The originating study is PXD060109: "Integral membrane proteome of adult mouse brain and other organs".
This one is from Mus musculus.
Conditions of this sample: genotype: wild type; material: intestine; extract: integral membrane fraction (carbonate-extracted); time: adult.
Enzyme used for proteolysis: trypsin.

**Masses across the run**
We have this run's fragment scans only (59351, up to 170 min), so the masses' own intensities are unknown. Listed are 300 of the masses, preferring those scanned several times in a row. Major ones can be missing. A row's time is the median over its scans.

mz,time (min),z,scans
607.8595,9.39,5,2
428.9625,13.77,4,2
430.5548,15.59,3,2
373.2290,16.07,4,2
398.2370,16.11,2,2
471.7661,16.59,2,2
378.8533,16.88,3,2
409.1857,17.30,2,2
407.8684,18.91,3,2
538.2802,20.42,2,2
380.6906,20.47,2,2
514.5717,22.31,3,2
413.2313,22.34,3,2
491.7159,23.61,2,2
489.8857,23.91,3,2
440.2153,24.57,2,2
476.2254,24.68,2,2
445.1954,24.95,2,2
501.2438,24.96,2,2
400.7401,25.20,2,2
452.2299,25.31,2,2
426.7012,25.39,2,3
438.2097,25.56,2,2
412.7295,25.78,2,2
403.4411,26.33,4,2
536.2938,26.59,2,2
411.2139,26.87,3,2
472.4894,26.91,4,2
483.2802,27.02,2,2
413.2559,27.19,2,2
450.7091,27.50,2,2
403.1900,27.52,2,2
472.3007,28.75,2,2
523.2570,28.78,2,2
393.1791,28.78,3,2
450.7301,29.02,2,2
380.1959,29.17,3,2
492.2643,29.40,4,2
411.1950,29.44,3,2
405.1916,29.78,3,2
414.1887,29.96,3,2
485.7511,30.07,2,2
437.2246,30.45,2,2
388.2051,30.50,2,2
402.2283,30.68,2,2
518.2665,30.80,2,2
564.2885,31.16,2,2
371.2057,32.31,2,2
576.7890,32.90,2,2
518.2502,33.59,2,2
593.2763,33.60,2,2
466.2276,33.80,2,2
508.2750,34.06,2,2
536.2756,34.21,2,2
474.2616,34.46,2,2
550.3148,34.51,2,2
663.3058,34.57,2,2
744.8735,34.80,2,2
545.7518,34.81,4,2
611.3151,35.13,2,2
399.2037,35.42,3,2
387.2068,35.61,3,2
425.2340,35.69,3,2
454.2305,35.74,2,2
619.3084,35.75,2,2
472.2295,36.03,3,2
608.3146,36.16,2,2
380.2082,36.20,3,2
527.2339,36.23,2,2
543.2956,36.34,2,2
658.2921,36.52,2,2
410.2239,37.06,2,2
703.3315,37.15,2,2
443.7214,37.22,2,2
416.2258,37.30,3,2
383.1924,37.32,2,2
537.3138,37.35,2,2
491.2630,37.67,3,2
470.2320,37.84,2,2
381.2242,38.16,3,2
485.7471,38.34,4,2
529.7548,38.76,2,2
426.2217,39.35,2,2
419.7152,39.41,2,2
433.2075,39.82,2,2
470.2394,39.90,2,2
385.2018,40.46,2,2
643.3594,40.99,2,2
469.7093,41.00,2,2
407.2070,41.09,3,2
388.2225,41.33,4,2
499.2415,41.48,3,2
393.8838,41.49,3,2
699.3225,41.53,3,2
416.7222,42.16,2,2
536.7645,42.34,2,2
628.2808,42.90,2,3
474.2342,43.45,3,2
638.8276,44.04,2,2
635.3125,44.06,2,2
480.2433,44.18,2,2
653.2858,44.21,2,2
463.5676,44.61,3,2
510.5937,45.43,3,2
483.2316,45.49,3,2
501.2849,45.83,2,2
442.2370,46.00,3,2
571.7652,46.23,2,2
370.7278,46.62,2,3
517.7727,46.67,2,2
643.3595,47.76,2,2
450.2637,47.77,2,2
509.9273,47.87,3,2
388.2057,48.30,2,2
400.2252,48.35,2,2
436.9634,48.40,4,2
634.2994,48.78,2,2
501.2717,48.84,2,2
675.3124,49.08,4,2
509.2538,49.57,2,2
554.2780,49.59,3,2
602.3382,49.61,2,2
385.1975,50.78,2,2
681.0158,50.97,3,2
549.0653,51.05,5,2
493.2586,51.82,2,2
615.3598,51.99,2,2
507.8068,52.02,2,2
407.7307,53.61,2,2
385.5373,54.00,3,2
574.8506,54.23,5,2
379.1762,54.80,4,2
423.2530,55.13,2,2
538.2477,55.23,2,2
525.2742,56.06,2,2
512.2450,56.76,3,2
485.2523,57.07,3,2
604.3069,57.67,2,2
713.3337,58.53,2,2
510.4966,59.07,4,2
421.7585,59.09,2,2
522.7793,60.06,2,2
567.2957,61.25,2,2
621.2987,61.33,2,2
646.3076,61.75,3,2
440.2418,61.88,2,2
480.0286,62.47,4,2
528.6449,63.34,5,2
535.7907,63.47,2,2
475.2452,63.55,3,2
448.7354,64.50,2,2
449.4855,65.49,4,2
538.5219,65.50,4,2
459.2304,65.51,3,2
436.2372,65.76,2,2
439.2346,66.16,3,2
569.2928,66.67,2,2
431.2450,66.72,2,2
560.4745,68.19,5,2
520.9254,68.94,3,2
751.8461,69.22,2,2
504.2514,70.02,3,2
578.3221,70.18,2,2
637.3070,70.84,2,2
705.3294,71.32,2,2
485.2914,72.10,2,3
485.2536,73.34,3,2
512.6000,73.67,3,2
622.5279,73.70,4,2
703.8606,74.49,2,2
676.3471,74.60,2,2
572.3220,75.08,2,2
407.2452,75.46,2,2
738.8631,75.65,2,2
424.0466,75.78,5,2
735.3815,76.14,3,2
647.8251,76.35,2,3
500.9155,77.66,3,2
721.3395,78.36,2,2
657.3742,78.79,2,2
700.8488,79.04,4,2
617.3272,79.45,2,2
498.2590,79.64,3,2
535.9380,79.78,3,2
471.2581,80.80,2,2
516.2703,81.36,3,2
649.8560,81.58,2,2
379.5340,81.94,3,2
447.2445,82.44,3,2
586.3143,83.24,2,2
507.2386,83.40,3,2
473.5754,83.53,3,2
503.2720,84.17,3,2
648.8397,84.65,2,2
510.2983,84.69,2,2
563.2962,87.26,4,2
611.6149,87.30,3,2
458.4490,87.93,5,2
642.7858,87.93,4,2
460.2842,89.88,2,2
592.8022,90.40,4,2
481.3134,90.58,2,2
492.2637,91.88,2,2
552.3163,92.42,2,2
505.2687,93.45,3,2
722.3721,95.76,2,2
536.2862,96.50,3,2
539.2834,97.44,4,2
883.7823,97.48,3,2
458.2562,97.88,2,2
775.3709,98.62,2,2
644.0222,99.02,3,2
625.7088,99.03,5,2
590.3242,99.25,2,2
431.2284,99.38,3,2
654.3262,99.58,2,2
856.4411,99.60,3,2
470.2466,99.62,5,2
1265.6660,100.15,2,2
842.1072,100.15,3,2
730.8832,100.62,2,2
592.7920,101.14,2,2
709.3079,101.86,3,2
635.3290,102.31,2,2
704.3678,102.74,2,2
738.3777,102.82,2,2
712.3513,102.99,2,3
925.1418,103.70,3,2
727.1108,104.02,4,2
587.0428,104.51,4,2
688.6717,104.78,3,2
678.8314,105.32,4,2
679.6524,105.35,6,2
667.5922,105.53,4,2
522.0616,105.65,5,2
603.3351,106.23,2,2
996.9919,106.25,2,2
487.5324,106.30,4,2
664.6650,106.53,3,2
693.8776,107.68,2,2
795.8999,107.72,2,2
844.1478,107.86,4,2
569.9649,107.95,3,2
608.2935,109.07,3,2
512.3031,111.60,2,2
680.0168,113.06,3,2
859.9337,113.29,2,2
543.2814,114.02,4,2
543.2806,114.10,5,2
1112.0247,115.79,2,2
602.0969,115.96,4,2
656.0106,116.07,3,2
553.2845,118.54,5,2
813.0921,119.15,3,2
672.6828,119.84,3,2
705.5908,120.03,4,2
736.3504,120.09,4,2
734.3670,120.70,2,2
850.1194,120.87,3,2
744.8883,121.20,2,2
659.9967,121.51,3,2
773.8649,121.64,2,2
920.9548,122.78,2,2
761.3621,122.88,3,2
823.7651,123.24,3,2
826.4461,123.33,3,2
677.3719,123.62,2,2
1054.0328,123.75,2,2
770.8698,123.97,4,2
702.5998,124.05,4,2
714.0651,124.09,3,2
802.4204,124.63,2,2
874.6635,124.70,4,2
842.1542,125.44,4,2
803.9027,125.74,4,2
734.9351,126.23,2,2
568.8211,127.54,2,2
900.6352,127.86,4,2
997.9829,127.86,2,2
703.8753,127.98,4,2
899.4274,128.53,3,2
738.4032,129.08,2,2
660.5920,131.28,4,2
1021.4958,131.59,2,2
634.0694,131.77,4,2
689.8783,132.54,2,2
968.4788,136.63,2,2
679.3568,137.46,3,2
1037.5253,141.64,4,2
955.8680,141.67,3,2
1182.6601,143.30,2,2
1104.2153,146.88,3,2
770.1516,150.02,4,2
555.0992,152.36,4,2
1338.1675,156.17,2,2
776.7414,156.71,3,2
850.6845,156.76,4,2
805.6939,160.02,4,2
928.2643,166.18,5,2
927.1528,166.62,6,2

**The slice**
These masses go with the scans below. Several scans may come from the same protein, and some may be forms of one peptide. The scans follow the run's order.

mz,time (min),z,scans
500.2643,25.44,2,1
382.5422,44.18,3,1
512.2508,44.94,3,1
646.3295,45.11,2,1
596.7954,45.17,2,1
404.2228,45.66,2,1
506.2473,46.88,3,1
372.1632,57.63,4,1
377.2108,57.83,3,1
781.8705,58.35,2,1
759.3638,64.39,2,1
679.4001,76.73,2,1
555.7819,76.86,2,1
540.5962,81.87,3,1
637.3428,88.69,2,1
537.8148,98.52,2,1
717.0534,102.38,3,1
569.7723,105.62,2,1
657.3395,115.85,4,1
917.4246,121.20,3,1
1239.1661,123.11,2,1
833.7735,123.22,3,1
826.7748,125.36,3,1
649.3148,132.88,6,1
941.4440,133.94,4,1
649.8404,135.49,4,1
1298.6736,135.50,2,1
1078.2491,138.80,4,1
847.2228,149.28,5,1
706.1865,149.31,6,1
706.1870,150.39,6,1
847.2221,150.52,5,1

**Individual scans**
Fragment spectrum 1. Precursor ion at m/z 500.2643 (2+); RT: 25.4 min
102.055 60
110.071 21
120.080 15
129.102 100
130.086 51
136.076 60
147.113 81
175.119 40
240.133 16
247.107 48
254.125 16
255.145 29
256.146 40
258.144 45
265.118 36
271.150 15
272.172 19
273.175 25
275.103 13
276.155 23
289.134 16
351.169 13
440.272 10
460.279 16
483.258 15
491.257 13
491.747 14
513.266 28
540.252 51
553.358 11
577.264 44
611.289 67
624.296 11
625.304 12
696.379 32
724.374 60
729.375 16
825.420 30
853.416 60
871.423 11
Possible peptides:
* NRPGN(deam)ALEK [0.98]
From: Cytochrome b-c1 complex subunit 1, mitochondrial (Uqcrc1, Q9CZ13)
Explained peaks:
| m/z | ion |
|---|---|
| 147.113 | y1+ |
| 276.155 | y2+ |
| 460.279 | y4+ |
| 729.375 | y7+ |
| 271.150 | b2+ |
| 540.252 | b5+ |
| 611.289 | b6+ |
| 724.374 | b7+ |
| 853.416 | b8+ |
| 129.102 | y1-H2O+ |
| 130.086 | y1-NH3+ |
| 258.144 | y2-H2O+ |
| 254.125 | b2-NH3+ |
| 696.379 | a7+ |
| 825.420 | a8+ |
| 491.257 | precursor-H2O++ |
| 491.747 | precursor-NH3++ |
| 102.055 | immonium E |

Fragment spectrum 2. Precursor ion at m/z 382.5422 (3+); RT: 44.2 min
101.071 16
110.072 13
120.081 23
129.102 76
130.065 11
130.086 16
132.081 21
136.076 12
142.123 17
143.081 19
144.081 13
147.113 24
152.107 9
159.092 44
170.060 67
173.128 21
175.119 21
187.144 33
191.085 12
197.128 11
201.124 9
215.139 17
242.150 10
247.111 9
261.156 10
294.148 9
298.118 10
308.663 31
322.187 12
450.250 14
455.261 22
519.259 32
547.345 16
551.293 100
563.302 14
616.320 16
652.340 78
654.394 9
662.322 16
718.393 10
Possible peptides:
* WGAIAKPQM(ox)K [0.90]
From: Androgen-dependent TFPI-regulating protein (Adtrp, Q8C138)
Explained peaks:
| m/z | ion |
|---|---|
| 147.113 | y1+ |
| 294.148 | y2+ |
| 519.259 | y4+ |
| 718.393 | y6+ |
| 129.102 | y1-H2O+ |
| 130.086 | y1-NH3+ |
| 455.261 | y4-CH4SO+ |
| 654.394 | y6-CH4SO+ |
| 101.071 | immonium Q |
| 159.092 | immonium W |

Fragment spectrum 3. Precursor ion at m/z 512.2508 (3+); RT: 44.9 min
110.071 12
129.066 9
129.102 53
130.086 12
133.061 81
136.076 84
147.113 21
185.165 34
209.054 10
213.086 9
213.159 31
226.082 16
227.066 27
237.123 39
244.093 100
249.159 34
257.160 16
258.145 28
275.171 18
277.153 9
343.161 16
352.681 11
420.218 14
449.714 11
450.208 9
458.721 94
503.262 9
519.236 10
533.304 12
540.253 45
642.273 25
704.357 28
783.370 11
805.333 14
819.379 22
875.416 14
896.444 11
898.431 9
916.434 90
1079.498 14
Possible peptides:
* DQVIYPDGKEDQK [0.99]
From: ATP-binding cassette sub-family D member 3 (Abcd3, P55096)
Explained peaks:
| m/z | ion |
|---|---|
| 147.113 | y1+ |
| 275.171 | y2+ |
| 519.236 | y4+ |
| 704.357 | y6+ |
| 352.681 | y6++ |
| 819.379 | y7+ |
| 916.434 | y8+ |
| 458.721 | y8++ |
| 1079.498 | y9+ |
| 540.253 | y9++ |
| 244.093 | b2+ |
| 343.161 | b3+ |
| 129.102 | y1-H2O+ |
| 130.086 | y1-NH3+ |
| 257.160 | y2-H2O+ |
| 258.145 | y2-NH3+ |
| 898.431 | y8-H2O+ |
| 449.714 | y8-H2O++ |
| 450.208 | y8-NH3++ |
| 226.082 | b2-H2O+ |
| 227.066 | b2-NH3+ |
| 185.165 | internal VI-CO |
| 213.086 | internal PD |
| 213.159 | internal VI |
| 249.159 | internal IY-CO |
| 277.153 | internal IY |
| 642.273 | internal PDGKED |
| 136.076 | immonium Y |

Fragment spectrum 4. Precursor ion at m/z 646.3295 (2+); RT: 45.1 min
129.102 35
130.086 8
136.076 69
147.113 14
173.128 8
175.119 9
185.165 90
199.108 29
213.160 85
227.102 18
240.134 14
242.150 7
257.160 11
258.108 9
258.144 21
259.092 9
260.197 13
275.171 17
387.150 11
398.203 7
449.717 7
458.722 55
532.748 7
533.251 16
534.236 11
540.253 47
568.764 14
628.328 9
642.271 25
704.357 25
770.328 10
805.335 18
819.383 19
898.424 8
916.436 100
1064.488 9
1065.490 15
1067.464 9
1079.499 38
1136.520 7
Against scan 3, this peptide measures about 243.09 Da lighter. Recurring here: that scan's y1+, y2+, y6+, y7+, y8+, y8++, y9+ and y9++.
Possible peptides:
* VIYPDGKEDQK [0.99]
From: ATP-binding cassette sub-family D member 3 (Abcd3, P55096)
Explained peaks:
| m/z | ion |
|---|---|
| 147.113 | y1+ |
| 275.171 | y2+ |
| 704.357 | y6+ |
| 819.383 | y7+ |
| 916.436 | y8+ |
| 458.722 | y8++ |
| 1079.499 | y9+ |
| 540.253 | y9++ |
| 213.160 | b2+ |
| 129.102 | y1-H2O+ |
| 130.086 | y1-NH3+ |
| 257.160 | y2-H2O+ |
| 258.144 | y2-NH3+ |
| 898.424 | y8-H2O+ |
| 449.717 | y8-H2O++ |
| 185.165 | a2+ |
| 398.203 | internal PDGK |
| 642.271 | internal PDGKED |
| 136.076 | immonium Y |

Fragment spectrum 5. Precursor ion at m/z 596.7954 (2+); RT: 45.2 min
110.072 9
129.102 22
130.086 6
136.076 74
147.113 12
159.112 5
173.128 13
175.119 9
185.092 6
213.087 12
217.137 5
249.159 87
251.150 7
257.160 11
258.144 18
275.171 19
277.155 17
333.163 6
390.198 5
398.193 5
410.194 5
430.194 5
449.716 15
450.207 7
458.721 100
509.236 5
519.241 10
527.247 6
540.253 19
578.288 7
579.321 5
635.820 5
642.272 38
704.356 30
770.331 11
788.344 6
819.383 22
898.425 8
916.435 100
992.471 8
Relative to scan 4, the neutral mass is about 99.07 Da lighter. Shared peaks include scan 4's y1+, y2+, y6+, y7+, y8+, y8++ and y9++.
Possible peptides:
* IYPDGKEDQK [0.99]
From: ATP-binding cassette sub-family D member 3 (Abcd3, P55096)
Explained peaks:
| m/z | ion |
|---|---|
| 147.113 | y1+ |
| 275.171 | y2+ |
| 390.198 | y3+ |
| 519.241 | y4+ |
| 704.356 | y6+ |
| 819.383 | y7+ |
| 410.194 | y7++ |
| 916.435 | y8+ |
| 458.721 | y8++ |
| 540.253 | y9++ |
| 277.155 | b2+ |
| 129.102 | y1-H2O+ |
| 130.086 | y1-NH3+ |
| 257.160 | y2-H2O+ |
| 258.144 | y2-NH3+ |
| 898.425 | y8-H2O+ |
| 449.716 | y8-H2O++ |
| 450.207 | y8-NH3++ |
| 249.159 | a2+ |
| 185.092 | internal PD-CO |
| 213.087 | internal PD |
| 430.194 | internal DGKE |
| 527.247 | internal PDGKE |
| 642.272 | internal PDGKED |
| 136.076 | immonium Y |

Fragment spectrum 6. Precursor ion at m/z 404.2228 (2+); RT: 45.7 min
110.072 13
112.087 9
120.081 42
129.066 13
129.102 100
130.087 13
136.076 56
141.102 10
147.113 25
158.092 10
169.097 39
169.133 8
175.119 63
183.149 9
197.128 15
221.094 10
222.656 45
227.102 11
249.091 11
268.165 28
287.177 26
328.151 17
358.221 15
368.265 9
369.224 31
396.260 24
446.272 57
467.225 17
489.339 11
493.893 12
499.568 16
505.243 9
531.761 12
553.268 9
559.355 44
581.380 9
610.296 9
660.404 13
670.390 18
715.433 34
Possible peptides:
* M(ox)TLGTLR [0.99]
From: ATP-binding cassette sub-family D member 3 (Abcd3, P55096)
Explained peaks:
| m/z | ion |
|---|---|
| 175.119 | y1+ |
| 446.272 | y4+ |
| 559.355 | y5+ |
| 660.404 | y6+ |
| 249.091 | b2+ |
| 158.092 | y1-NH3+ |
| 221.094 | a2+ |
| 112.087 | immonium R-NH3 |

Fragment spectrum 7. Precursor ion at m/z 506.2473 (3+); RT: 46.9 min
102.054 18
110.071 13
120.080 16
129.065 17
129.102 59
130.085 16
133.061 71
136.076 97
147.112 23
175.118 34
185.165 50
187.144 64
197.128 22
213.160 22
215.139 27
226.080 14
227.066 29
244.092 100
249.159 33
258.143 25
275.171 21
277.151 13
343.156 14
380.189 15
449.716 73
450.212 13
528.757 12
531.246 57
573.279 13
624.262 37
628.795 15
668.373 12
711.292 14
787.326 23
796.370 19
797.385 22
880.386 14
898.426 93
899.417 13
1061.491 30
Possible peptides:
* DQVIYPDGKED(-h2o)QK [0.40]
* DQVIYPD(-h2o)GKEDQK [0.40]
* DQVIYPDGKE(-h2o)DQK [0.10]
These differ only in where the modification sits.
From: ATP-binding cassette sub-family D member 3 (Abcd3, P55096)
Explained peaks for the first candidate:
| m/z | ion |
|---|---|
| 147.112 | y1+ |
| 275.171 | y2+ |
| 898.426 | y8+ |
| 449.716 | y8++ |
| 1061.491 | y9+ |
| 531.246 | y9++ |
| 244.092 | b2+ |
| 343.156 | b3+ |
| 573.279 | b10++ |
| 129.102 | y1-H2O+ |
| 130.085 | y1-NH3+ |
| 258.143 | y2-NH3+ |
| 226.080 | b2-H2O+ |
| 227.066 | b2-NH3+ |
| 185.165 | internal VI-CO |
| 213.160 | internal VI |
| 624.262 | internal PDGKED(-h2o) |
| 102.054 | immonium E |
| 136.076 | immonium Y |

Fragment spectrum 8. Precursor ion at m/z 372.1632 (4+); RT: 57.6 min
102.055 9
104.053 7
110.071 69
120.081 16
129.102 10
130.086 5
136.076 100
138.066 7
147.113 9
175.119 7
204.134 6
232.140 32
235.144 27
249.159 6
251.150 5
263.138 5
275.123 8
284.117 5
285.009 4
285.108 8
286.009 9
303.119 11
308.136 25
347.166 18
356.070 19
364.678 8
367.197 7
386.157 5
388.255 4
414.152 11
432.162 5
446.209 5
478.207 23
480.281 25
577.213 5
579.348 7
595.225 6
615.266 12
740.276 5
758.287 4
Possible peptides:
* (fo)-HHEYYLHMDGR [0.85]
* something else [0.15]
From: ATP-binding cassette sub-family D member 3 (Abcd3, P55096)
Explained peaks:
| m/z | ion |
|---|---|
| 175.119 | y1+ |
| 232.140 | y2+ |
| 347.166 | y3+ |
| 478.207 | y4+ |
| 615.266 | y5+ |
| 308.136 | y5++ |
| 364.678 | y6++ |
| 446.209 | y7++ |
| 303.119 | b2+ |
| 432.162 | b3+ |
| 595.225 | b4+ |
| 758.287 | b5+ |
| 285.108 | b2-H2O+ |
| 414.152 | b3-H2O+ |
| 577.213 | b4-H2O+ |
| 740.276 | b5-H2O+ |
| 138.066 | a1+ |
| 275.123 | a2+ |
| 251.150 | internal LH |
| 102.055 | immonium E |
| 104.053 | immonium M |
| 110.071 | immonium H |
| 136.076 | immonium Y |

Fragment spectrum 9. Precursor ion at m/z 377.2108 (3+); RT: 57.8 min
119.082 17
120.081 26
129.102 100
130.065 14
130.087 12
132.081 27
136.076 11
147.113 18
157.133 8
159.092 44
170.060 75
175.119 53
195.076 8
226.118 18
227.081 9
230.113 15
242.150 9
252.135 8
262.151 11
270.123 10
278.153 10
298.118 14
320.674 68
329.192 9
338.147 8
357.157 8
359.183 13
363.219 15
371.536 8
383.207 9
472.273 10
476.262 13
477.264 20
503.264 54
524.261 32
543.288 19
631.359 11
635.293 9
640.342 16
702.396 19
Against scan 2, the neutral mass is about 15.99 Da lighter. The peaks in common include that scan's y1+. Moved by the same mass: that scan's y2+ to 278.153, y4+ to 503.264, y6+ to 702.396.
Possible peptides:
* WGAIAKPQMK [0.99]
From: Androgen-dependent TFPI-regulating protein (Adtrp, Q8C138)
Explained peaks:
| m/z | ion |
|---|---|
| 147.113 | y1+ |
| 278.153 | y2+ |
| 503.264 | y4+ |
| 252.135 | y4++ |
| 631.359 | y5+ |
| 702.396 | y6+ |
| 472.273 | y9++ |
| 129.102 | y1-H2O+ |
| 130.087 | y1-NH3+ |
| 371.536 | precursor-NH3+++ |
| 242.150 | internal GAI |
| 357.157 | internal PQM |
| 159.092 | immonium W |

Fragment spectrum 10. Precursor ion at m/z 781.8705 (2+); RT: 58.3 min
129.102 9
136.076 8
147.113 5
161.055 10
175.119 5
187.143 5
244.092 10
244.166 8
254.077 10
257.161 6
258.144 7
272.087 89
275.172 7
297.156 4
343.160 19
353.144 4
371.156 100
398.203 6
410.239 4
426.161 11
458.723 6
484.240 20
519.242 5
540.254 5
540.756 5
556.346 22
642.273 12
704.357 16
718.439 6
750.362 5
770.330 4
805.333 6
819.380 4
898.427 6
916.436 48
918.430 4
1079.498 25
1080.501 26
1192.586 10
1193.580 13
Relative to scan 3, the neutral mass is about 28.00 Da heavier. Shared peaks include that scan's y2+, y4+, y6+, y7+, y8+, y8++, y9+ and y9++. Shifted by that mass: scan 3's b2+ to 272.087, b3+ to 371.156.
Possible peptides:
* (fo)-DQVIYPDGKEDQK [0.85]
* something else [0.15]
From: ATP-binding cassette sub-family D member 3 (Abcd3, P55096)
Explained peaks:
| m/z | ion |
|---|---|
| 147.113 | y1+ |
| 275.172 | y2+ |
| 519.242 | y4+ |
| 704.357 | y6+ |
| 819.380 | y7+ |
| 916.436 | y8+ |
| 458.723 | y8++ |
| 1079.498 | y9+ |
| 540.254 | y9++ |
| 1192.586 | y10+ |
| 272.087 | b2+ |
| 371.156 | b3+ |
| 484.240 | b4+ |
| 129.102 | y1-H2O+ |
| 257.161 | y2-H2O+ |
| 258.144 | y2-NH3+ |
| 898.427 | y8-H2O+ |
| 254.077 | b2-H2O+ |
| 353.144 | b3-H2O+ |
| 244.092 | a2+ |
| 343.160 | a3+ |
| 398.203 | internal PDGK |
| 642.273 | internal PDGKED |
| 136.076 | immonium Y |
| 540.756 | y9++ isotope |
| 1080.501 | y9+ isotope |
| 1193.580 | y10+ isotope |

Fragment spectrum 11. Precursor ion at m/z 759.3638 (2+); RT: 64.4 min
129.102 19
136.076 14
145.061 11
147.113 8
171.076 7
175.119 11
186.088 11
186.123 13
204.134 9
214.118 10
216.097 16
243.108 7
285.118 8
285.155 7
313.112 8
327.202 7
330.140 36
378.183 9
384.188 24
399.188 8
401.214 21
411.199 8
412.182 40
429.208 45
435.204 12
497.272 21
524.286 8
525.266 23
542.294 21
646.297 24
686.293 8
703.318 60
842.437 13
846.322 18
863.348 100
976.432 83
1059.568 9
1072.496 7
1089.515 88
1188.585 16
Possible peptides:
* SGANVLIC(cam)GPNGC(pam)GK [0.90]
From: ATP-binding cassette sub-family D member 3 (Abcd3, P55096)
Explained peaks:
| m/z | ion |
|---|---|
| 147.113 | y1+ |
| 204.134 | y2+ |
| 378.183 | y3+ |
| 435.204 | y4+ |
| 646.297 | y6+ |
| 703.318 | y7+ |
| 863.348 | y8+ |
| 976.432 | y9+ |
| 1089.515 | y10+ |
| 1188.585 | y11+ |
| 145.061 | b2+ |
| 216.097 | b3+ |
| 330.140 | b4+ |
| 429.208 | b5+ |
| 542.294 | b6+ |
| 129.102 | y1-H2O+ |
| 186.123 | y2-H2O+ |
| 686.293 | y7-NH3+ |
| 846.322 | y8-NH3+ |
| 1072.496 | y10-NH3+ |
| 313.112 | b4-NH3+ |
| 411.199 | b5-H2O+ |
| 412.182 | b5-NH3+ |
| 524.286 | b6-H2O+ |
| 525.266 | b6-NH3+ |
| 401.214 | a5+ |
| 186.088 | internal AN |
| 214.118 | internal NV |
| 243.108 | internal GAN |
| 285.155 | internal ANV |
| 327.202 | internal NVL |

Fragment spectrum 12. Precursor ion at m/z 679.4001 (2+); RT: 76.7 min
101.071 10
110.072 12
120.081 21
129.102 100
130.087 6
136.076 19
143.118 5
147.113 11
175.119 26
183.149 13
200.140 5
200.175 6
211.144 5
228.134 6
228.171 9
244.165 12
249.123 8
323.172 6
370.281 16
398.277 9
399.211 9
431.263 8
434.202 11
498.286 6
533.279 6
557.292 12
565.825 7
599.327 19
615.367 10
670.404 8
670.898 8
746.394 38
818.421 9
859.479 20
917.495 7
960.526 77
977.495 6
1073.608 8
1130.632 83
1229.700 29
Possible peptides:
* KVGITLFTVSHR [0.99]
From: ATP-binding cassette sub-family D member 3 (Abcd3, P55096)
Explained peaks:
| m/z | ion |
|---|---|
| 175.119 | y1+ |
| 399.211 | y3+ |
| 599.327 | y5+ |
| 746.394 | y6+ |
| 859.479 | y7+ |
| 960.526 | y8+ |
| 1073.608 | y9+ |
| 1130.632 | y10+ |
| 565.825 | y10++ |
| 1229.700 | y11+ |
| 228.171 | b2+ |
| 398.277 | b4+ |
| 211.144 | b2-NH3+ |
| 200.175 | a2+ |
| 370.281 | a4+ |
| 249.123 | internal FT |
| 110.072 | immonium H |
| 120.081 | immonium F |

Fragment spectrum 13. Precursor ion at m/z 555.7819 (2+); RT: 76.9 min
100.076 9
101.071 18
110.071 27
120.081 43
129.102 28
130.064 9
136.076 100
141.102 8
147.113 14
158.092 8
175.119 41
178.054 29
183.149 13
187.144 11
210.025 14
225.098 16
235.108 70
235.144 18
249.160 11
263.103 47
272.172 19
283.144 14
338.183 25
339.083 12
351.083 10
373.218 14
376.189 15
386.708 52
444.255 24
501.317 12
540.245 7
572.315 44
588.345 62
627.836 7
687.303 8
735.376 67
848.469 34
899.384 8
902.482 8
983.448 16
Possible peptides:
* DFLYQAPTR [0.99]
From: Transmembrane protein 161A (Tmem161a, Q8VCA6)
Explained peaks:
| m/z | ion |
|---|---|
| 175.119 | y1+ |
| 373.218 | y3+ |
| 444.255 | y4+ |
| 572.315 | y5+ |
| 735.376 | y6+ |
| 848.469 | y7+ |
| 263.103 | b2+ |
| 376.189 | b3+ |
| 158.092 | y1-NH3+ |
| 235.108 | a2+ |
| 101.071 | immonium Q |
| 120.081 | immonium F |
| 136.076 | immonium Y |

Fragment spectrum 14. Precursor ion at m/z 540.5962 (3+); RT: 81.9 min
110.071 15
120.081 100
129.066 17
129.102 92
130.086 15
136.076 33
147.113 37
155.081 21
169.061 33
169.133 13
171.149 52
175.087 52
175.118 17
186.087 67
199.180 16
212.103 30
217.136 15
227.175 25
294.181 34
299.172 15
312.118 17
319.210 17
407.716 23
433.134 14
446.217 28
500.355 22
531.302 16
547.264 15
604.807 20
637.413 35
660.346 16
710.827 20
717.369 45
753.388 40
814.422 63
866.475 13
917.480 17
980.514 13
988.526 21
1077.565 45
Possible peptides:
* VYEEDAVPGLTPC(pam)R [0.90]
From: Cytochrome b-c1 complex subunit 1, mitochondrial (Uqcrc1, Q9CZ13)
Explained peaks:
| m/z | ion |
|---|---|
| 175.118 | y1+ |
| 175.087 | y2++ |
| 446.217 | y3+ |
| 547.264 | y4+ |
| 660.346 | y5+ |
| 717.369 | y6+ |
| 814.422 | y7+ |
| 407.716 | y7++ |
| 136.076 | immonium Y |

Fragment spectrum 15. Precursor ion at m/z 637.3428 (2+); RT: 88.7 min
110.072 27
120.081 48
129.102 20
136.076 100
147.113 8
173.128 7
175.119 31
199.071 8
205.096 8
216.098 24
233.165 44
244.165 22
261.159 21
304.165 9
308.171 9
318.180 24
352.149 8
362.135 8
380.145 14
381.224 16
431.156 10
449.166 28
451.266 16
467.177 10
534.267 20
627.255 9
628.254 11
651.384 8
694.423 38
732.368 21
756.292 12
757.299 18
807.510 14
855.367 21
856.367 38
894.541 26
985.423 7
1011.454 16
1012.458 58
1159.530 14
Possible peptides: not identified

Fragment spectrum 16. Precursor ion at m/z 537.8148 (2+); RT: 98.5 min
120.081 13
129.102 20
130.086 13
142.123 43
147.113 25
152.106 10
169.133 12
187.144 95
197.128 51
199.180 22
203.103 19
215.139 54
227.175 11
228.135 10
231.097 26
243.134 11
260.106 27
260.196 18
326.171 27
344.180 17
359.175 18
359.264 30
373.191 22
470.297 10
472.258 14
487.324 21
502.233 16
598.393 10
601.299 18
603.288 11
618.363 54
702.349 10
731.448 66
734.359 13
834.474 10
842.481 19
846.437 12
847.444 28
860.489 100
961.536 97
Possible peptides:
* ITELMQVLK [0.99]
From: ATP-binding cassette sub-family D member 3 (Abcd3, P55096)
Explained peaks:
| m/z | ion |
|---|---|
| 147.113 | y1+ |
| 260.196 | y2+ |
| 359.264 | y3+ |
| 487.324 | y4+ |
| 618.363 | y5+ |
| 731.448 | y6+ |
| 860.489 | y7+ |
| 961.536 | y8+ |
| 215.139 | b2+ |
| 344.180 | b3+ |
| 129.102 | y1-H2O+ |
| 130.086 | y1-NH3+ |
| 470.297 | y4-NH3+ |
| 842.481 | y7-H2O+ |
| 197.128 | b2-H2O+ |
| 326.171 | b3-H2O+ |
| 187.144 | a2+ |
| 203.103 | internal TE-CO |
| 228.135 | internal QV |
| 231.097 | internal TE |
| 243.134 | internal EL |
| 260.106 | internal MQ |
| 359.175 | internal MQV |
| 373.191 | internal LMQ |
| 472.258 | internal LMQV |
| 502.233 | internal ELMQ |

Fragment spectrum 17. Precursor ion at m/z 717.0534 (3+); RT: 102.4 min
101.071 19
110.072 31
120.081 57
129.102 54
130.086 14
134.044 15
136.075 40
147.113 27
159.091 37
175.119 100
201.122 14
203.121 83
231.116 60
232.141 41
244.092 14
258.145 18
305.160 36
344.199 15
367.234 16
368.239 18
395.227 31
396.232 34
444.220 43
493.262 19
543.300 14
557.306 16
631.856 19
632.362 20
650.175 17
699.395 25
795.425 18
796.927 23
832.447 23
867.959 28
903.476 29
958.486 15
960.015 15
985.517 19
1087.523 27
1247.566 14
Possible peptides:
* MVLAAAGGVEH(cam)QQLLDLAQK [0.30]
* something else [0.70]
From: Cytochrome b-c1 complex subunit 1, mitochondrial (Uqcrc1, Q9CZ13), if the peptide is right
Explained peaks:
| m/z | ion |
|---|---|
| 147.113 | y1+ |
| 796.927 | y14++ |
| 832.447 | y15++ |
| 867.959 | y16++ |
| 903.476 | y17++ |
| 960.015 | y18++ |
| 231.116 | b2+ |
| 344.199 | b3+ |
| 557.306 | b6+ |
| 129.102 | y1-H2O+ |
| 130.086 | y1-NH3+ |
| 258.145 | y2-NH3+ |
| 203.121 | a2+ |
| 101.071 | immonium Q |
| 110.072 | immonium H |

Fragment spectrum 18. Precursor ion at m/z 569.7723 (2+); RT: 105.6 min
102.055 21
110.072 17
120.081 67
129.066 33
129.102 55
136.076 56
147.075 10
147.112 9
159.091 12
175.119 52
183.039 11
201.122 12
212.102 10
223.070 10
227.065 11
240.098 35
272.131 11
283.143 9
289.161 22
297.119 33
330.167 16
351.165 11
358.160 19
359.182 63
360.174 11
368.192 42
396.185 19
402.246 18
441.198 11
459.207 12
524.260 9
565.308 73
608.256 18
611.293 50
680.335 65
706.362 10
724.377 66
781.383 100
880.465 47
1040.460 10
Possible peptides:
* (fo)-TDLTDYLNR [0.85]
* something else [0.15]
From: Cytochrome b-c1 complex subunit 1, mitochondrial (Uqcrc1, Q9CZ13)
Explained peaks:
| m/z | ion |
|---|---|
| 175.119 | y1+ |
| 289.161 | y2+ |
| 402.246 | y3+ |
| 565.308 | y4+ |
| 680.335 | y5+ |
| 781.383 | y6+ |
| 358.160 | b3+ |
| 459.207 | b4+ |
| 272.131 | y2-NH3+ |
| 227.065 | b2-H2O+ |
| 441.198 | b4-H2O+ |
| 102.055 | a1+ |
| 330.167 | a3+ |
| 136.076 | immonium Y |

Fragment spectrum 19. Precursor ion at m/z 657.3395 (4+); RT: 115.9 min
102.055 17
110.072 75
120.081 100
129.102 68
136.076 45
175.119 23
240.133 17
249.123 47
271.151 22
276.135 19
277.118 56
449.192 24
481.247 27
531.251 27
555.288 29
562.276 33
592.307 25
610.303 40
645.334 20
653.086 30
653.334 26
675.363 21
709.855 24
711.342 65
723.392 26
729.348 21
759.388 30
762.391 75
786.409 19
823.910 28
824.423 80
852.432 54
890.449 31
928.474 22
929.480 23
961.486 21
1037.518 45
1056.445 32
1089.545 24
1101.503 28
Possible peptides:
* NRPGNALEKEVESIGAHLNAYSTR [0.99]
From: Cytochrome b-c1 complex subunit 1, mitochondrial (Uqcrc1, Q9CZ13)
Explained peaks:
| m/z | ion |
|---|---|
| 175.119 | y1+ |
| 711.342 | y6+ |
| 824.423 | y7+ |
| 961.486 | y8+ |
| 481.247 | y8++ |
| 1089.545 | y10+ |
| 645.334 | y12++ |
| 709.855 | y13++ |
| 759.388 | y14++ |
| 823.910 | y15++ |
| 592.307 | y16+++ |
| 271.151 | b2+ |
| 610.303 | b6+ |
| 723.392 | b7+ |
| 852.432 | b8+ |
| 555.288 | b10++ |
| 653.086 | precursor-NH3++++ |
| 102.055 | immonium E |
| 110.072 | immonium H |
| 136.076 | immonium Y |
| 653.334 | precursor-NH3++++ isotope |
Likely co-fragmented peptide: FEFQSLLNC(cam)R/2 at m/z 657.32, with b2+ 277.118, y3+ 449.192, y4+ 562.276, y5+ 675.363, y6+ 762.391, y7+ 890.449, y8+ 1037.518

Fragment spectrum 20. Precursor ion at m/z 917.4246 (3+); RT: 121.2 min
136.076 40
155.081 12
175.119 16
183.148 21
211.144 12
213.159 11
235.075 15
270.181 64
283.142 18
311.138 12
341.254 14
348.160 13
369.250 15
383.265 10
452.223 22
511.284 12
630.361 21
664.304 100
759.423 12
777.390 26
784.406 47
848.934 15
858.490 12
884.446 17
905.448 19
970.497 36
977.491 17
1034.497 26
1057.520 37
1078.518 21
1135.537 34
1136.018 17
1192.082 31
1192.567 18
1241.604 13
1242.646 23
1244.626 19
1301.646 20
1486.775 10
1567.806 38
Possible peptides:
* YFYDQC(pam)PAVAGYGPIEQLPDYNR [0.35]
* something else [0.65]
From: Cytochrome b-c1 complex subunit 1, mitochondrial (Uqcrc1, Q9CZ13), if the peptide is right
Explained peaks:
| m/z | ion |
|---|---|
| 175.119 | y1+ |
| 452.223 | y3+ |
| 664.304 | y5+ |
| 777.390 | y6+ |
| 905.448 | y7+ |
| 1034.497 | y8+ |
| 1244.626 | y10+ |
| 1301.646 | y11+ |
| 311.138 | b2+ |
| 283.142 | a2+ |
| 136.076 | immonium Y |

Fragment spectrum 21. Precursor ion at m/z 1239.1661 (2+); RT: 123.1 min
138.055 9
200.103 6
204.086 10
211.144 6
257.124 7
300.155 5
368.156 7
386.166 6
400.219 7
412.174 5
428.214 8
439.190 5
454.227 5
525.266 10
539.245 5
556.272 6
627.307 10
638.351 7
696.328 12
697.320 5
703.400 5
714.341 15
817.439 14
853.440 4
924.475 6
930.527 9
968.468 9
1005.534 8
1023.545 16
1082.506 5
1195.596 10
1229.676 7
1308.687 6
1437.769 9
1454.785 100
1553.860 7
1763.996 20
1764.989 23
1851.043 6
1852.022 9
Possible peptides:
* GIEGAQASPLVPGAGEIINTDNIIK [0.90]
From: ATP-binding cassette sub-family D member 3 (Abcd3, P55096)
Explained peaks:
| m/z | ion |
|---|---|
| 703.400 | y6+ |
| 817.439 | y7+ |
| 930.527 | y8+ |
| 1229.676 | y11+ |
| 1454.785 | y14+ |
| 1553.860 | y15+ |
| 1763.996 | y17+ |
| 1851.043 | y18+ |
| 300.155 | b3+ |
| 428.214 | b5+ |
| 556.272 | b6+ |
| 627.307 | b7+ |
| 714.341 | b8+ |
| 924.475 | b10+ |
| 1023.545 | b11+ |
| 1437.769 | y14-NH3+ |
| 539.245 | b6-NH3+ |
| 696.328 | b8-H2O+ |
| 697.320 | b8-NH3+ |
| 1005.534 | b11-H2O+ |
| 400.219 | a5+ |
| 200.103 | internal AQ |
| 211.144 | internal PL |
| 257.124 | internal GAQ |
| 386.166 | internal EGAQ |
| 525.266 | internal PGAGEI |
| 1764.989 | y17+ isotope |

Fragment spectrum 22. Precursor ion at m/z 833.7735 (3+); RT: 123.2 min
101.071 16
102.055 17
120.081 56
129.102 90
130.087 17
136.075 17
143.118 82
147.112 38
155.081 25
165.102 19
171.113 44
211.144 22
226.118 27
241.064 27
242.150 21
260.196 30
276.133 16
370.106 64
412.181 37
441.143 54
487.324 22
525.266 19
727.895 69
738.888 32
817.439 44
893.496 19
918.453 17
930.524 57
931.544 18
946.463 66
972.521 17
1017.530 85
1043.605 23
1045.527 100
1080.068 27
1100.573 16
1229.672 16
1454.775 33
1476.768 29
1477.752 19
Possible peptides: unknown

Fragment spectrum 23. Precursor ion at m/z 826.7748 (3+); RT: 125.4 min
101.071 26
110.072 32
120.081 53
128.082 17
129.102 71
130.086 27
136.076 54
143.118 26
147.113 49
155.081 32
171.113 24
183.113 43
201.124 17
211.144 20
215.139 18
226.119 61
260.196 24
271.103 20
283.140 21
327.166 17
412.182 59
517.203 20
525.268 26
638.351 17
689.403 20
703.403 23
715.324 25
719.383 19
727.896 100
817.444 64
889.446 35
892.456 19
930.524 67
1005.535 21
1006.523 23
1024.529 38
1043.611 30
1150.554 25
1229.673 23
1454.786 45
Compared with scan 21, the neutral mass is about 0.98 Da heavier. Shared peaks include scan 21's y6+, y7+, y8+, y11+ and y14+. Shifted by that mass: that scan's b8+ to 715.324, b11+ to 1024.529.
Possible peptides:
* GIEGAQ(deam)ASPLVPGAGEIINTDNIIK [0.80]
* something else [0.20]
From: ATP-binding cassette sub-family D member 3 (Abcd3, P55096), if the peptide is right
Explained peaks:
| m/z | ion |
|---|---|
| 147.113 | y1+ |
| 260.196 | y2+ |
| 703.403 | y6+ |
| 817.444 | y7+ |
| 930.524 | y8+ |
| 1043.611 | y9+ |
| 1229.673 | y11+ |
| 1454.786 | y14+ |
| 727.896 | y14++ |
| 171.113 | b2+ |
| 715.324 | b8+ |
| 1024.529 | b11+ |
| 129.102 | y1-H2O+ |
| 130.086 | y1-NH3+ |
| 719.383 | y14-NH3++ |
| 1006.523 | b11-H2O+ |
| 143.118 | a2+ |
| 155.081 | internal PG |
| 211.144 | internal PL |
| 226.119 | internal PGA |
| 283.140 | internal PGAG |
| 412.182 | internal PGAGE |
| 525.268 | internal PGAGEI |

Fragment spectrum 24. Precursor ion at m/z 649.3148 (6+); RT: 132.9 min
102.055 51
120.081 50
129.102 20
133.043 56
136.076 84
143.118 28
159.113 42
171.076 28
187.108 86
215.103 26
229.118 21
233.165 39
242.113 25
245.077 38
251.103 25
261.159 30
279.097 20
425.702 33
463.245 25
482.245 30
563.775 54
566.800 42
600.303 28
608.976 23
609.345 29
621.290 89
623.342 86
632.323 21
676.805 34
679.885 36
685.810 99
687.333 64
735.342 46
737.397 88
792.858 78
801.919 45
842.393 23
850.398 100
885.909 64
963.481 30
Possible peptides:
* LFYHKPQFAILDEC(cam)TSAVSVDVEDYIYSHC(cam)RK [0.99]
From: ATP-binding cassette sub-family D member 3 (Abcd3, P55096)
Explained peaks:
| m/z | ion |
|---|---|
| 463.245 | y3+ |
| 600.303 | y4+ |
| 687.333 | y5+ |
| 850.398 | y6+ |
| 425.702 | y6++ |
| 963.481 | y7+ |
| 482.245 | y7++ |
| 563.775 | y8++ |
| 621.290 | y9++ |
| 685.810 | y10++ |
| 735.342 | y11++ |
| 792.858 | y12++ |
| 842.393 | y13++ |
| 885.909 | y14++ |
| 261.159 | b2+ |
| 566.800 | b9++ |
| 623.342 | b10++ |
| 679.885 | b11++ |
| 737.397 | b12++ |
| 801.919 | b13++ |
| 129.102 | y1-H2O+ |
| 676.805 | y10-H2O++ |
| 233.165 | a2+ |
| 159.113 | internal VS-CO |
| 187.108 | internal VS |
| 215.103 | internal VD |
| 229.118 | internal LD |
| 245.077 | internal DE |
| 251.103 | internal YS |
| 279.097 | internal DY |
| 102.055 | immonium E |
| 120.081 | immonium F |
| 133.043 | immonium C(cam) |
| 136.076 | immonium Y |

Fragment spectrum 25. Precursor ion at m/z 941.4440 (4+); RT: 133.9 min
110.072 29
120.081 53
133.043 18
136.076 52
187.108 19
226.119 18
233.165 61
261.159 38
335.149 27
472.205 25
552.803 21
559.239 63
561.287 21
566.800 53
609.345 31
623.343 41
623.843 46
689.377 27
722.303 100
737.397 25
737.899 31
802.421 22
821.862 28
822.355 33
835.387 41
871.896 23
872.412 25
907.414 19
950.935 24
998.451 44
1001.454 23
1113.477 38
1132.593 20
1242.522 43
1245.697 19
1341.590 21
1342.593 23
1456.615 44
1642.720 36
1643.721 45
Relative to scan 24, the neutral mass is about 128.10 Da lighter. Shared peaks include that scan's b2+, b9++, b10++ and b12++. Shifted by that mass: that scan's y3+ to 335.149 (y2+ here), y4+ to 472.205 (y3+ here), y5+ to 559.239 (y4+ here), y6+ to 722.303 (y5+ here), y7+ to 835.387 (y6+ here).
Possible peptides:
* LFYHKPQFAILDEC(cam)TSAVSVDVEDYIYSHC(cam)R [0.99]
From: ATP-binding cassette sub-family D member 3 (Abcd3, P55096)
Explained peaks:
| m/z | ion |
|---|---|
| 335.149 | y2+ |
| 472.205 | y3+ |
| 559.239 | y4+ |
| 722.303 | y5+ |
| 835.387 | y6+ |
| 998.451 | y7+ |
| 1113.477 | y8+ |
| 1242.522 | y9+ |
| 1341.590 | y10+ |
| 1456.615 | y11+ |
| 1642.720 | y13+ |
| 821.862 | y13++ |
| 261.159 | b2+ |
| 561.287 | b4+ |
| 689.377 | b5+ |
| 1132.593 | b9+ |
| 566.800 | b9++ |
| 623.343 | b10++ |
| 737.397 | b12++ |
| 1342.593 | y23-H2O++ |
| 233.165 | a2+ |
| 187.108 | internal VS |
| 226.119 | internal PQ |
| 110.072 | immonium H |
| 120.081 | immonium F |
| 133.043 | immonium C(cam) |
| 136.076 | immonium Y |
| 623.843 | b10++ isotope |
| 737.899 | b12++ isotope |
| 1643.721 | y13+ isotope |

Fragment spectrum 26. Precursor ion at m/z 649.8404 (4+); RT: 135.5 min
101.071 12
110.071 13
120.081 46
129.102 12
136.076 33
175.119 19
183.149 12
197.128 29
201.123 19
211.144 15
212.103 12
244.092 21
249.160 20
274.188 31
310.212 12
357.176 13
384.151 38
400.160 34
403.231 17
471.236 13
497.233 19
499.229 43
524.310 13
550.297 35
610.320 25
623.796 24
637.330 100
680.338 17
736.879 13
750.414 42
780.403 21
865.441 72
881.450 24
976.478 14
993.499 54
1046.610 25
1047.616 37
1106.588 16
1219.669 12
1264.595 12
Possible peptides:
* FDHVPLATPNGDILIQDLSFEVR [0.99]
From: ATP-binding cassette sub-family D member 3 (Abcd3, P55096)
Explained peaks:
| m/z | ion |
|---|---|
| 175.119 | y1+ |
| 274.188 | y2+ |
| 403.231 | y3+ |
| 550.297 | y4+ |
| 637.330 | y5+ |
| 750.414 | y6+ |
| 865.441 | y7+ |
| 993.499 | y8+ |
| 1106.588 | y9+ |
| 1219.669 | y10+ |
| 400.160 | b3+ |
| 499.229 | b4+ |
| 780.403 | b7+ |
| 881.450 | b8+ |
| 1264.595 | b12+ |
| 976.478 | y8-NH3+ |
| 623.796 | b12-H2O++ |
| 680.338 | b13-H2O++ |
| 736.879 | b14-H2O++ |
| 471.236 | a4+ |
| 183.149 | internal PL-CO |
| 197.128 | internal VP |
| 201.123 | internal LS |
| 211.144 | internal PL |
| 212.103 | internal PN |
| 244.092 | internal QD |
| 310.212 | internal VPL |
| 357.176 | internal IQD |
| 384.151 | internal PNGD |
| 497.233 | internal PNGDI |
| 610.320 | internal PNGDIL |
| 101.071 | immonium Q |
| 110.071 | immonium H |
| 120.081 | immonium F |

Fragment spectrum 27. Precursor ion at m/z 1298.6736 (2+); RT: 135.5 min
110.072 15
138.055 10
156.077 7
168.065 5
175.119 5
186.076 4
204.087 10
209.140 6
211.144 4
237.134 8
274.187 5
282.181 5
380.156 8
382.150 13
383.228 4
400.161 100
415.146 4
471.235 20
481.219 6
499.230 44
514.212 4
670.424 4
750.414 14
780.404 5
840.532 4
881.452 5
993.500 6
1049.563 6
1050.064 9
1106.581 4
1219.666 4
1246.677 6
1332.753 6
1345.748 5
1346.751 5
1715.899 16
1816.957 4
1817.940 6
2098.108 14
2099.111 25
The same neutral mass as scan 26, in a different charge state and at about the same time. Shared peaks include that scan's b7+, b8+, y1+, y2+, y6+, y8+, y9+ and y10+.
Possible peptides:
* FDHVPLATPNGDILIQDLSFEVR [0.99]
From: ATP-binding cassette sub-family D member 3 (Abcd3, P55096)
Explained peaks:
| m/z | ion |
|---|---|
| 175.119 | y1+ |
| 274.187 | y2+ |
| 750.414 | y6+ |
| 993.500 | y8+ |
| 1106.581 | y9+ |
| 1219.666 | y10+ |
| 1332.753 | y11+ |
| 1715.899 | y15+ |
| 1816.957 | y16+ |
| 2098.108 | y19+ |
| 1049.563 | y19++ |
| 400.161 | b3+ |
| 499.230 | b4+ |
| 780.404 | b7+ |
| 881.452 | b8+ |
| 382.150 | b3-H2O+ |
| 481.219 | b4-H2O+ |
| 471.235 | a4+ |
| 209.140 | internal HV-CO |
| 211.144 | internal PL |
| 237.134 | internal HV |
| 282.181 | internal PLA |
| 383.228 | internal PLAT |
| 110.072 | immonium H |
| 1050.064 | y19++ isotope |
| 2099.111 | y19+ isotope |

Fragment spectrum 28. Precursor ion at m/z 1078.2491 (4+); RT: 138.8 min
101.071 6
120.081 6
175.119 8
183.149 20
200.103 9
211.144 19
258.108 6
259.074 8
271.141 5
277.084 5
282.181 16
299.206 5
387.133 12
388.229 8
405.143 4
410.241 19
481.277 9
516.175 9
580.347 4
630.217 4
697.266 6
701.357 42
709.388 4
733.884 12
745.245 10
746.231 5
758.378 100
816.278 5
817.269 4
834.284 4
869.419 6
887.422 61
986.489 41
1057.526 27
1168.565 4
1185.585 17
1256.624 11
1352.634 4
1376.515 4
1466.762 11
Possible peptides:
* EM(ox)QENDASMQNVVFDYLHATAFQGTPLAQAVEGPSENVR [0.90]
From: Cytochrome b-c1 complex subunit 1, mitochondrial (Uqcrc1, Q9CZ13)
Explained peaks:
| m/z | ion |
|---|---|
| 175.119 | y1+ |
| 388.229 | y3+ |
| 701.357 | y6+ |
| 758.378 | y7+ |
| 887.422 | y8+ |
| 986.489 | y9+ |
| 1057.526 | y10+ |
| 1185.585 | y11+ |
| 1256.624 | y12+ |
| 1466.762 | y14+ |
| 733.884 | y14++ |
| 277.084 | b2+ |
| 405.143 | b3+ |
| 1168.565 | y11-NH3+ |
| 259.074 | b2-H2O+ |
| 387.133 | b3-H2O+ |
| 516.175 | b4-H2O+ |
| 630.217 | b5-H2O+ |
| 745.245 | b6-H2O+ |
| 746.231 | b6-NH3+ |
| 816.278 | b7-H2O+ |
| 817.269 | b7-NH3+ |
| 1376.515 | b12-NH3+ |
| 183.149 | internal PL-CO |
| 200.103 | internal AQ |
| 211.144 | internal PL |
| 258.108 | internal QE |
| 271.141 | internal AQA |
| 282.181 | internal PLA |
| 410.241 | internal PLAQ |
| 481.277 | internal PLAQA |
| 580.347 | internal PLAQAV |
| 101.071 | immonium Q |
| 120.081 | immonium F |

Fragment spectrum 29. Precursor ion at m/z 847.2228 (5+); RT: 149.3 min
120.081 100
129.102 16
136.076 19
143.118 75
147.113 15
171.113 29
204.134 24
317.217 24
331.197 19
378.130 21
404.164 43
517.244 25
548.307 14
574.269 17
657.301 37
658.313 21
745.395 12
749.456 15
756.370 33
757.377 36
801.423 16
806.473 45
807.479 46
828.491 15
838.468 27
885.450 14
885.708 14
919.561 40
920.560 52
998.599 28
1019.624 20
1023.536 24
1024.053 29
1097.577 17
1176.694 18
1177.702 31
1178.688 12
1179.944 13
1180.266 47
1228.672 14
Possible peptides:
* GLDDFFPAWVNHAMHTSIFPFSLFETILRPHNYPSK [0.60]
* something else [0.40]
From: Androgen-dependent TFPI-regulating protein (Adtrp, Q8C138), if the peptide is right
Explained peaks:
| m/z | ion |
|---|---|
| 147.113 | y1+ |
| 331.197 | y3+ |
| 801.423 | y13++ |
| 1023.536 | y17++ |
| 171.113 | b2+ |
| 129.102 | y1-H2O+ |
| 143.118 | a2+ |
| 378.130 | internal DDF |
| 120.081 | immonium F |
| 136.076 | immonium Y |

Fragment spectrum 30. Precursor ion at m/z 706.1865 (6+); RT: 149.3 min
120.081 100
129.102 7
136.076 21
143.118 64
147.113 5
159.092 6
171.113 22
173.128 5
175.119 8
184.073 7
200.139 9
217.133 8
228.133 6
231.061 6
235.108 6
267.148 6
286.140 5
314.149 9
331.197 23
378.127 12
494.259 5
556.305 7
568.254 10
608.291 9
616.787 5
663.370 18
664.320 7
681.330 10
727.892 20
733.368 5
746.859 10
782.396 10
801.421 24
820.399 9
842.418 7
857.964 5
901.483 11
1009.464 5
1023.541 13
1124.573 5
Possible peptides:
* GLDDFFPAWVNHAMHTSIFPFSLFETILRPHNYPSK [0.90]
From: Androgen-dependent TFPI-regulating protein (Adtrp, Q8C138)
Explained peaks:
| m/z | ion |
|---|---|
| 147.113 | y1+ |
| 331.197 | y3+ |
| 494.259 | y4+ |
| 842.418 | y7+ |
| 556.305 | y9++ |
| 663.370 | y11++ |
| 727.892 | y12++ |
| 801.421 | y13++ |
| 857.964 | y14++ |
| 901.483 | y15++ |
| 1023.541 | y17++ |
| 171.113 | b2+ |
| 286.140 | b3+ |
| 129.102 | y1-H2O+ |
| 143.118 | a2+ |
| 231.061 | internal DD |
| 235.108 | internal FS |
| 378.127 | internal DDF |
| 120.081 | immonium F |
| 136.076 | immonium Y |
| 159.092 | immonium W |

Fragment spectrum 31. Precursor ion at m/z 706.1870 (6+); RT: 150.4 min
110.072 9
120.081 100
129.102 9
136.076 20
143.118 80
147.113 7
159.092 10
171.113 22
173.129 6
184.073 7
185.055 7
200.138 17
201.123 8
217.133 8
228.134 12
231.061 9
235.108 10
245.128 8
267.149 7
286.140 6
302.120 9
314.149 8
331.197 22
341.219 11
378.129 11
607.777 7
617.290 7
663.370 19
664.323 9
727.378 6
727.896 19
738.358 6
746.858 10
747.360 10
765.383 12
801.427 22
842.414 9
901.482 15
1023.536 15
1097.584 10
Same precursor as scan 30. Shared peaks include scan 30's y1+, y3+, y7+, y11++, y12++, y13++, y15++ and y17++.
Possible peptides:
* GLDDFFPAWVNHAMHTSIFPFSLFETILRPHNYPSK [0.90]
From: Androgen-dependent TFPI-regulating protein (Adtrp, Q8C138)
Explained peaks:
| m/z | ion |
|---|---|
| 147.113 | y1+ |
| 331.197 | y3+ |
| 842.414 | y7+ |
| 663.370 | y11++ |
| 727.896 | y12++ |
| 801.427 | y13++ |
| 901.482 | y15++ |
| 1023.536 | y17++ |
| 171.113 | b2+ |
| 286.140 | b3+ |
| 129.102 | y1-H2O+ |
| 143.118 | a2+ |
| 173.129 | internal SI-CO |
| 201.123 | internal SI |
| 217.133 | internal FP-CO |
| 231.061 | internal DD |
| 235.108 | internal FS |
| 245.128 | internal FP |
| 378.129 | internal DDF |
| 110.072 | immonium H |
| 120.081 | immonium F |
| 136.076 | immonium Y |
| 159.092 | immonium W |

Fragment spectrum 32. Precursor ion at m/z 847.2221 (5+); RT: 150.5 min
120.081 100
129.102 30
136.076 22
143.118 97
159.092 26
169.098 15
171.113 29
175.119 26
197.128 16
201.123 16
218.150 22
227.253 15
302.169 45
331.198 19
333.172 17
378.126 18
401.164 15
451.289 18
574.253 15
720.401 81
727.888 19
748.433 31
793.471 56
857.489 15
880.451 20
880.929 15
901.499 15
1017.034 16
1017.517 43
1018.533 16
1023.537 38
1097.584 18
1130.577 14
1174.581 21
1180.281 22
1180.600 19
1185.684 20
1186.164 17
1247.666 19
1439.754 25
Same neutral mass as scan 30, at another charge. Recurring here: that scan's b2+, y3+, y12++, y15++ and y17++.
Possible peptides:
* GLDDFFPAWVNHAMHTSIFPFSLFETILRPHNYPSK [0.60]
* something else [0.40]
From: Androgen-dependent TFPI-regulating protein (Adtrp, Q8C138), if the peptide is right
Explained peaks:
| m/z | ion |
|---|---|
| 331.198 | y3+ |
| 727.888 | y12++ |
| 901.499 | y15++ |
| 1023.537 | y17++ |
| 1247.666 | y21++ |
| 171.113 | b2+ |
| 401.164 | b4+ |
| 129.102 | y1-H2O+ |
| 143.118 | a2+ |
| 302.169 | internal TSI |
| 120.081 | immonium F |
| 136.076 | immonium Y |
| 159.092 | immonium W |

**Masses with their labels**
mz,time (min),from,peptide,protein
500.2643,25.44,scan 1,NRPGN(deam)ALEK,Uqcrc1
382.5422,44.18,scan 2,WGAIAKPQM(ox)K,Adtrp
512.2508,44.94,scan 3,DQVIYPDGKEDQK,Abcd3
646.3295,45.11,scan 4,VIYPDGKEDQK,Abcd3
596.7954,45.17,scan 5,IYPDGKEDQK,Abcd3
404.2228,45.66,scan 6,M(ox)TLGTLR,Abcd3
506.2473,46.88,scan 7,DQVIYPDGKED(-h2o)QK (site uncertain),Abcd3
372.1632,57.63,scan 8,(fo)-HHEYYLHMDGR,Abcd3
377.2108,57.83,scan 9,WGAIAKPQMK,Adtrp
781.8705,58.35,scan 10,(fo)-DQVIYPDGKEDQK,Abcd3
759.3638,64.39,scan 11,SGANVLIC(cam)GPNGC(pam)GK,Abcd3
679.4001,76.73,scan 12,KVGITLFTVSHR,Abcd3
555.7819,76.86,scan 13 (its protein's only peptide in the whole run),DFLYQAPTR,Tmem161a (rests on one peptide)
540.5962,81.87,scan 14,VYEEDAVPGLTPC(pam)R,Uqcrc1
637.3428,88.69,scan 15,no label,-
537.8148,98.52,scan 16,ITELMQVLK,Abcd3
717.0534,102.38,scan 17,MVLAAAGGVEH(cam)QQLLDLAQK (only a guess),"Uqcrc1, if the peptide is right"
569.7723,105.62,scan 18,(fo)-TDLTDYLNR,Uqcrc1
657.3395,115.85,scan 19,NRPGNALEKEVESIGAHLNAYSTR,Uqcrc1
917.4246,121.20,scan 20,YFYDQC(pam)PAVAGYGPIEQLPDYNR (only a guess),"Uqcrc1, if the peptide is right"
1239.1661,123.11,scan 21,GIEGAQASPLVPGAGEIINTDNIIK,Abcd3
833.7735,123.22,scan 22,no label,-
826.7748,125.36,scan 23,GIEGAQ(deam)ASPLVPGAGEIINTDNIIK (uncertain),"Abcd3, if the peptide is right"
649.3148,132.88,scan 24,LFYHKPQFAILDEC(cam)TSAVSVDVEDYIYSHC(cam)RK,Abcd3
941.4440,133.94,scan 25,LFYHKPQFAILDEC(cam)TSAVSVDVEDYIYSHC(cam)R,Abcd3
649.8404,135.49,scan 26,FDHVPLATPNGDILIQDLSFEVR,Abcd3
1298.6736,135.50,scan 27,FDHVPLATPNGDILIQDLSFEVR,Abcd3
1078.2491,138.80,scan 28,EM(ox)QENDASMQNVVFDYLHATAFQGTPLAQAVEGPSENVR,Uqcrc1
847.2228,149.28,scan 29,GLDDFFPAWVNHAMHTSIFPFSLFETILRPHNYPSK (uncertain),"Adtrp, if the peptide is right"
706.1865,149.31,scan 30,GLDDFFPAWVNHAMHTSIFPFSLFETILRPHNYPSK,Adtrp
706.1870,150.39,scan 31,GLDDFFPAWVNHAMHTSIFPFSLFETILRPHNYPSK,Adtrp
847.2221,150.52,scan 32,GLDDFFPAWVNHAMHTSIFPFSLFETILRPHNYPSK (uncertain),"Adtrp, if the peptide is right"

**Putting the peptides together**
- Scans 1, 14, 18, 19 and 28: 5 peptides of Cytochrome b-c1 complex subunit 1, mitochondrial (Uqcrc1, Q9CZ13). These scans cover residues 103-126, 171-209, 214-222 and 256-269 of its 480 residues. Scans 17 and 20 may belong here too.
- Scans 2, 9, 30 and 31: 2 peptides of Androgen-dependent TFPI-regulating protein (Adtrp, Q8C138). These scans cover residues 117-152 and 219-228 of its 230 residues. Scans 29 and 32 may belong here too.
- Scans 3, 4, 5, 6, 7, 8, 10, 11, 12, 16, 21, 24, 25, 26 and 27: 12 peptides of ATP-binding cassette sub-family D member 3 (Abcd3, P55096). These scans cover residues 391-399, 417-479, 514-533, 584-626 and 632-642 of its 659 residues. Scan 23 may belong here too.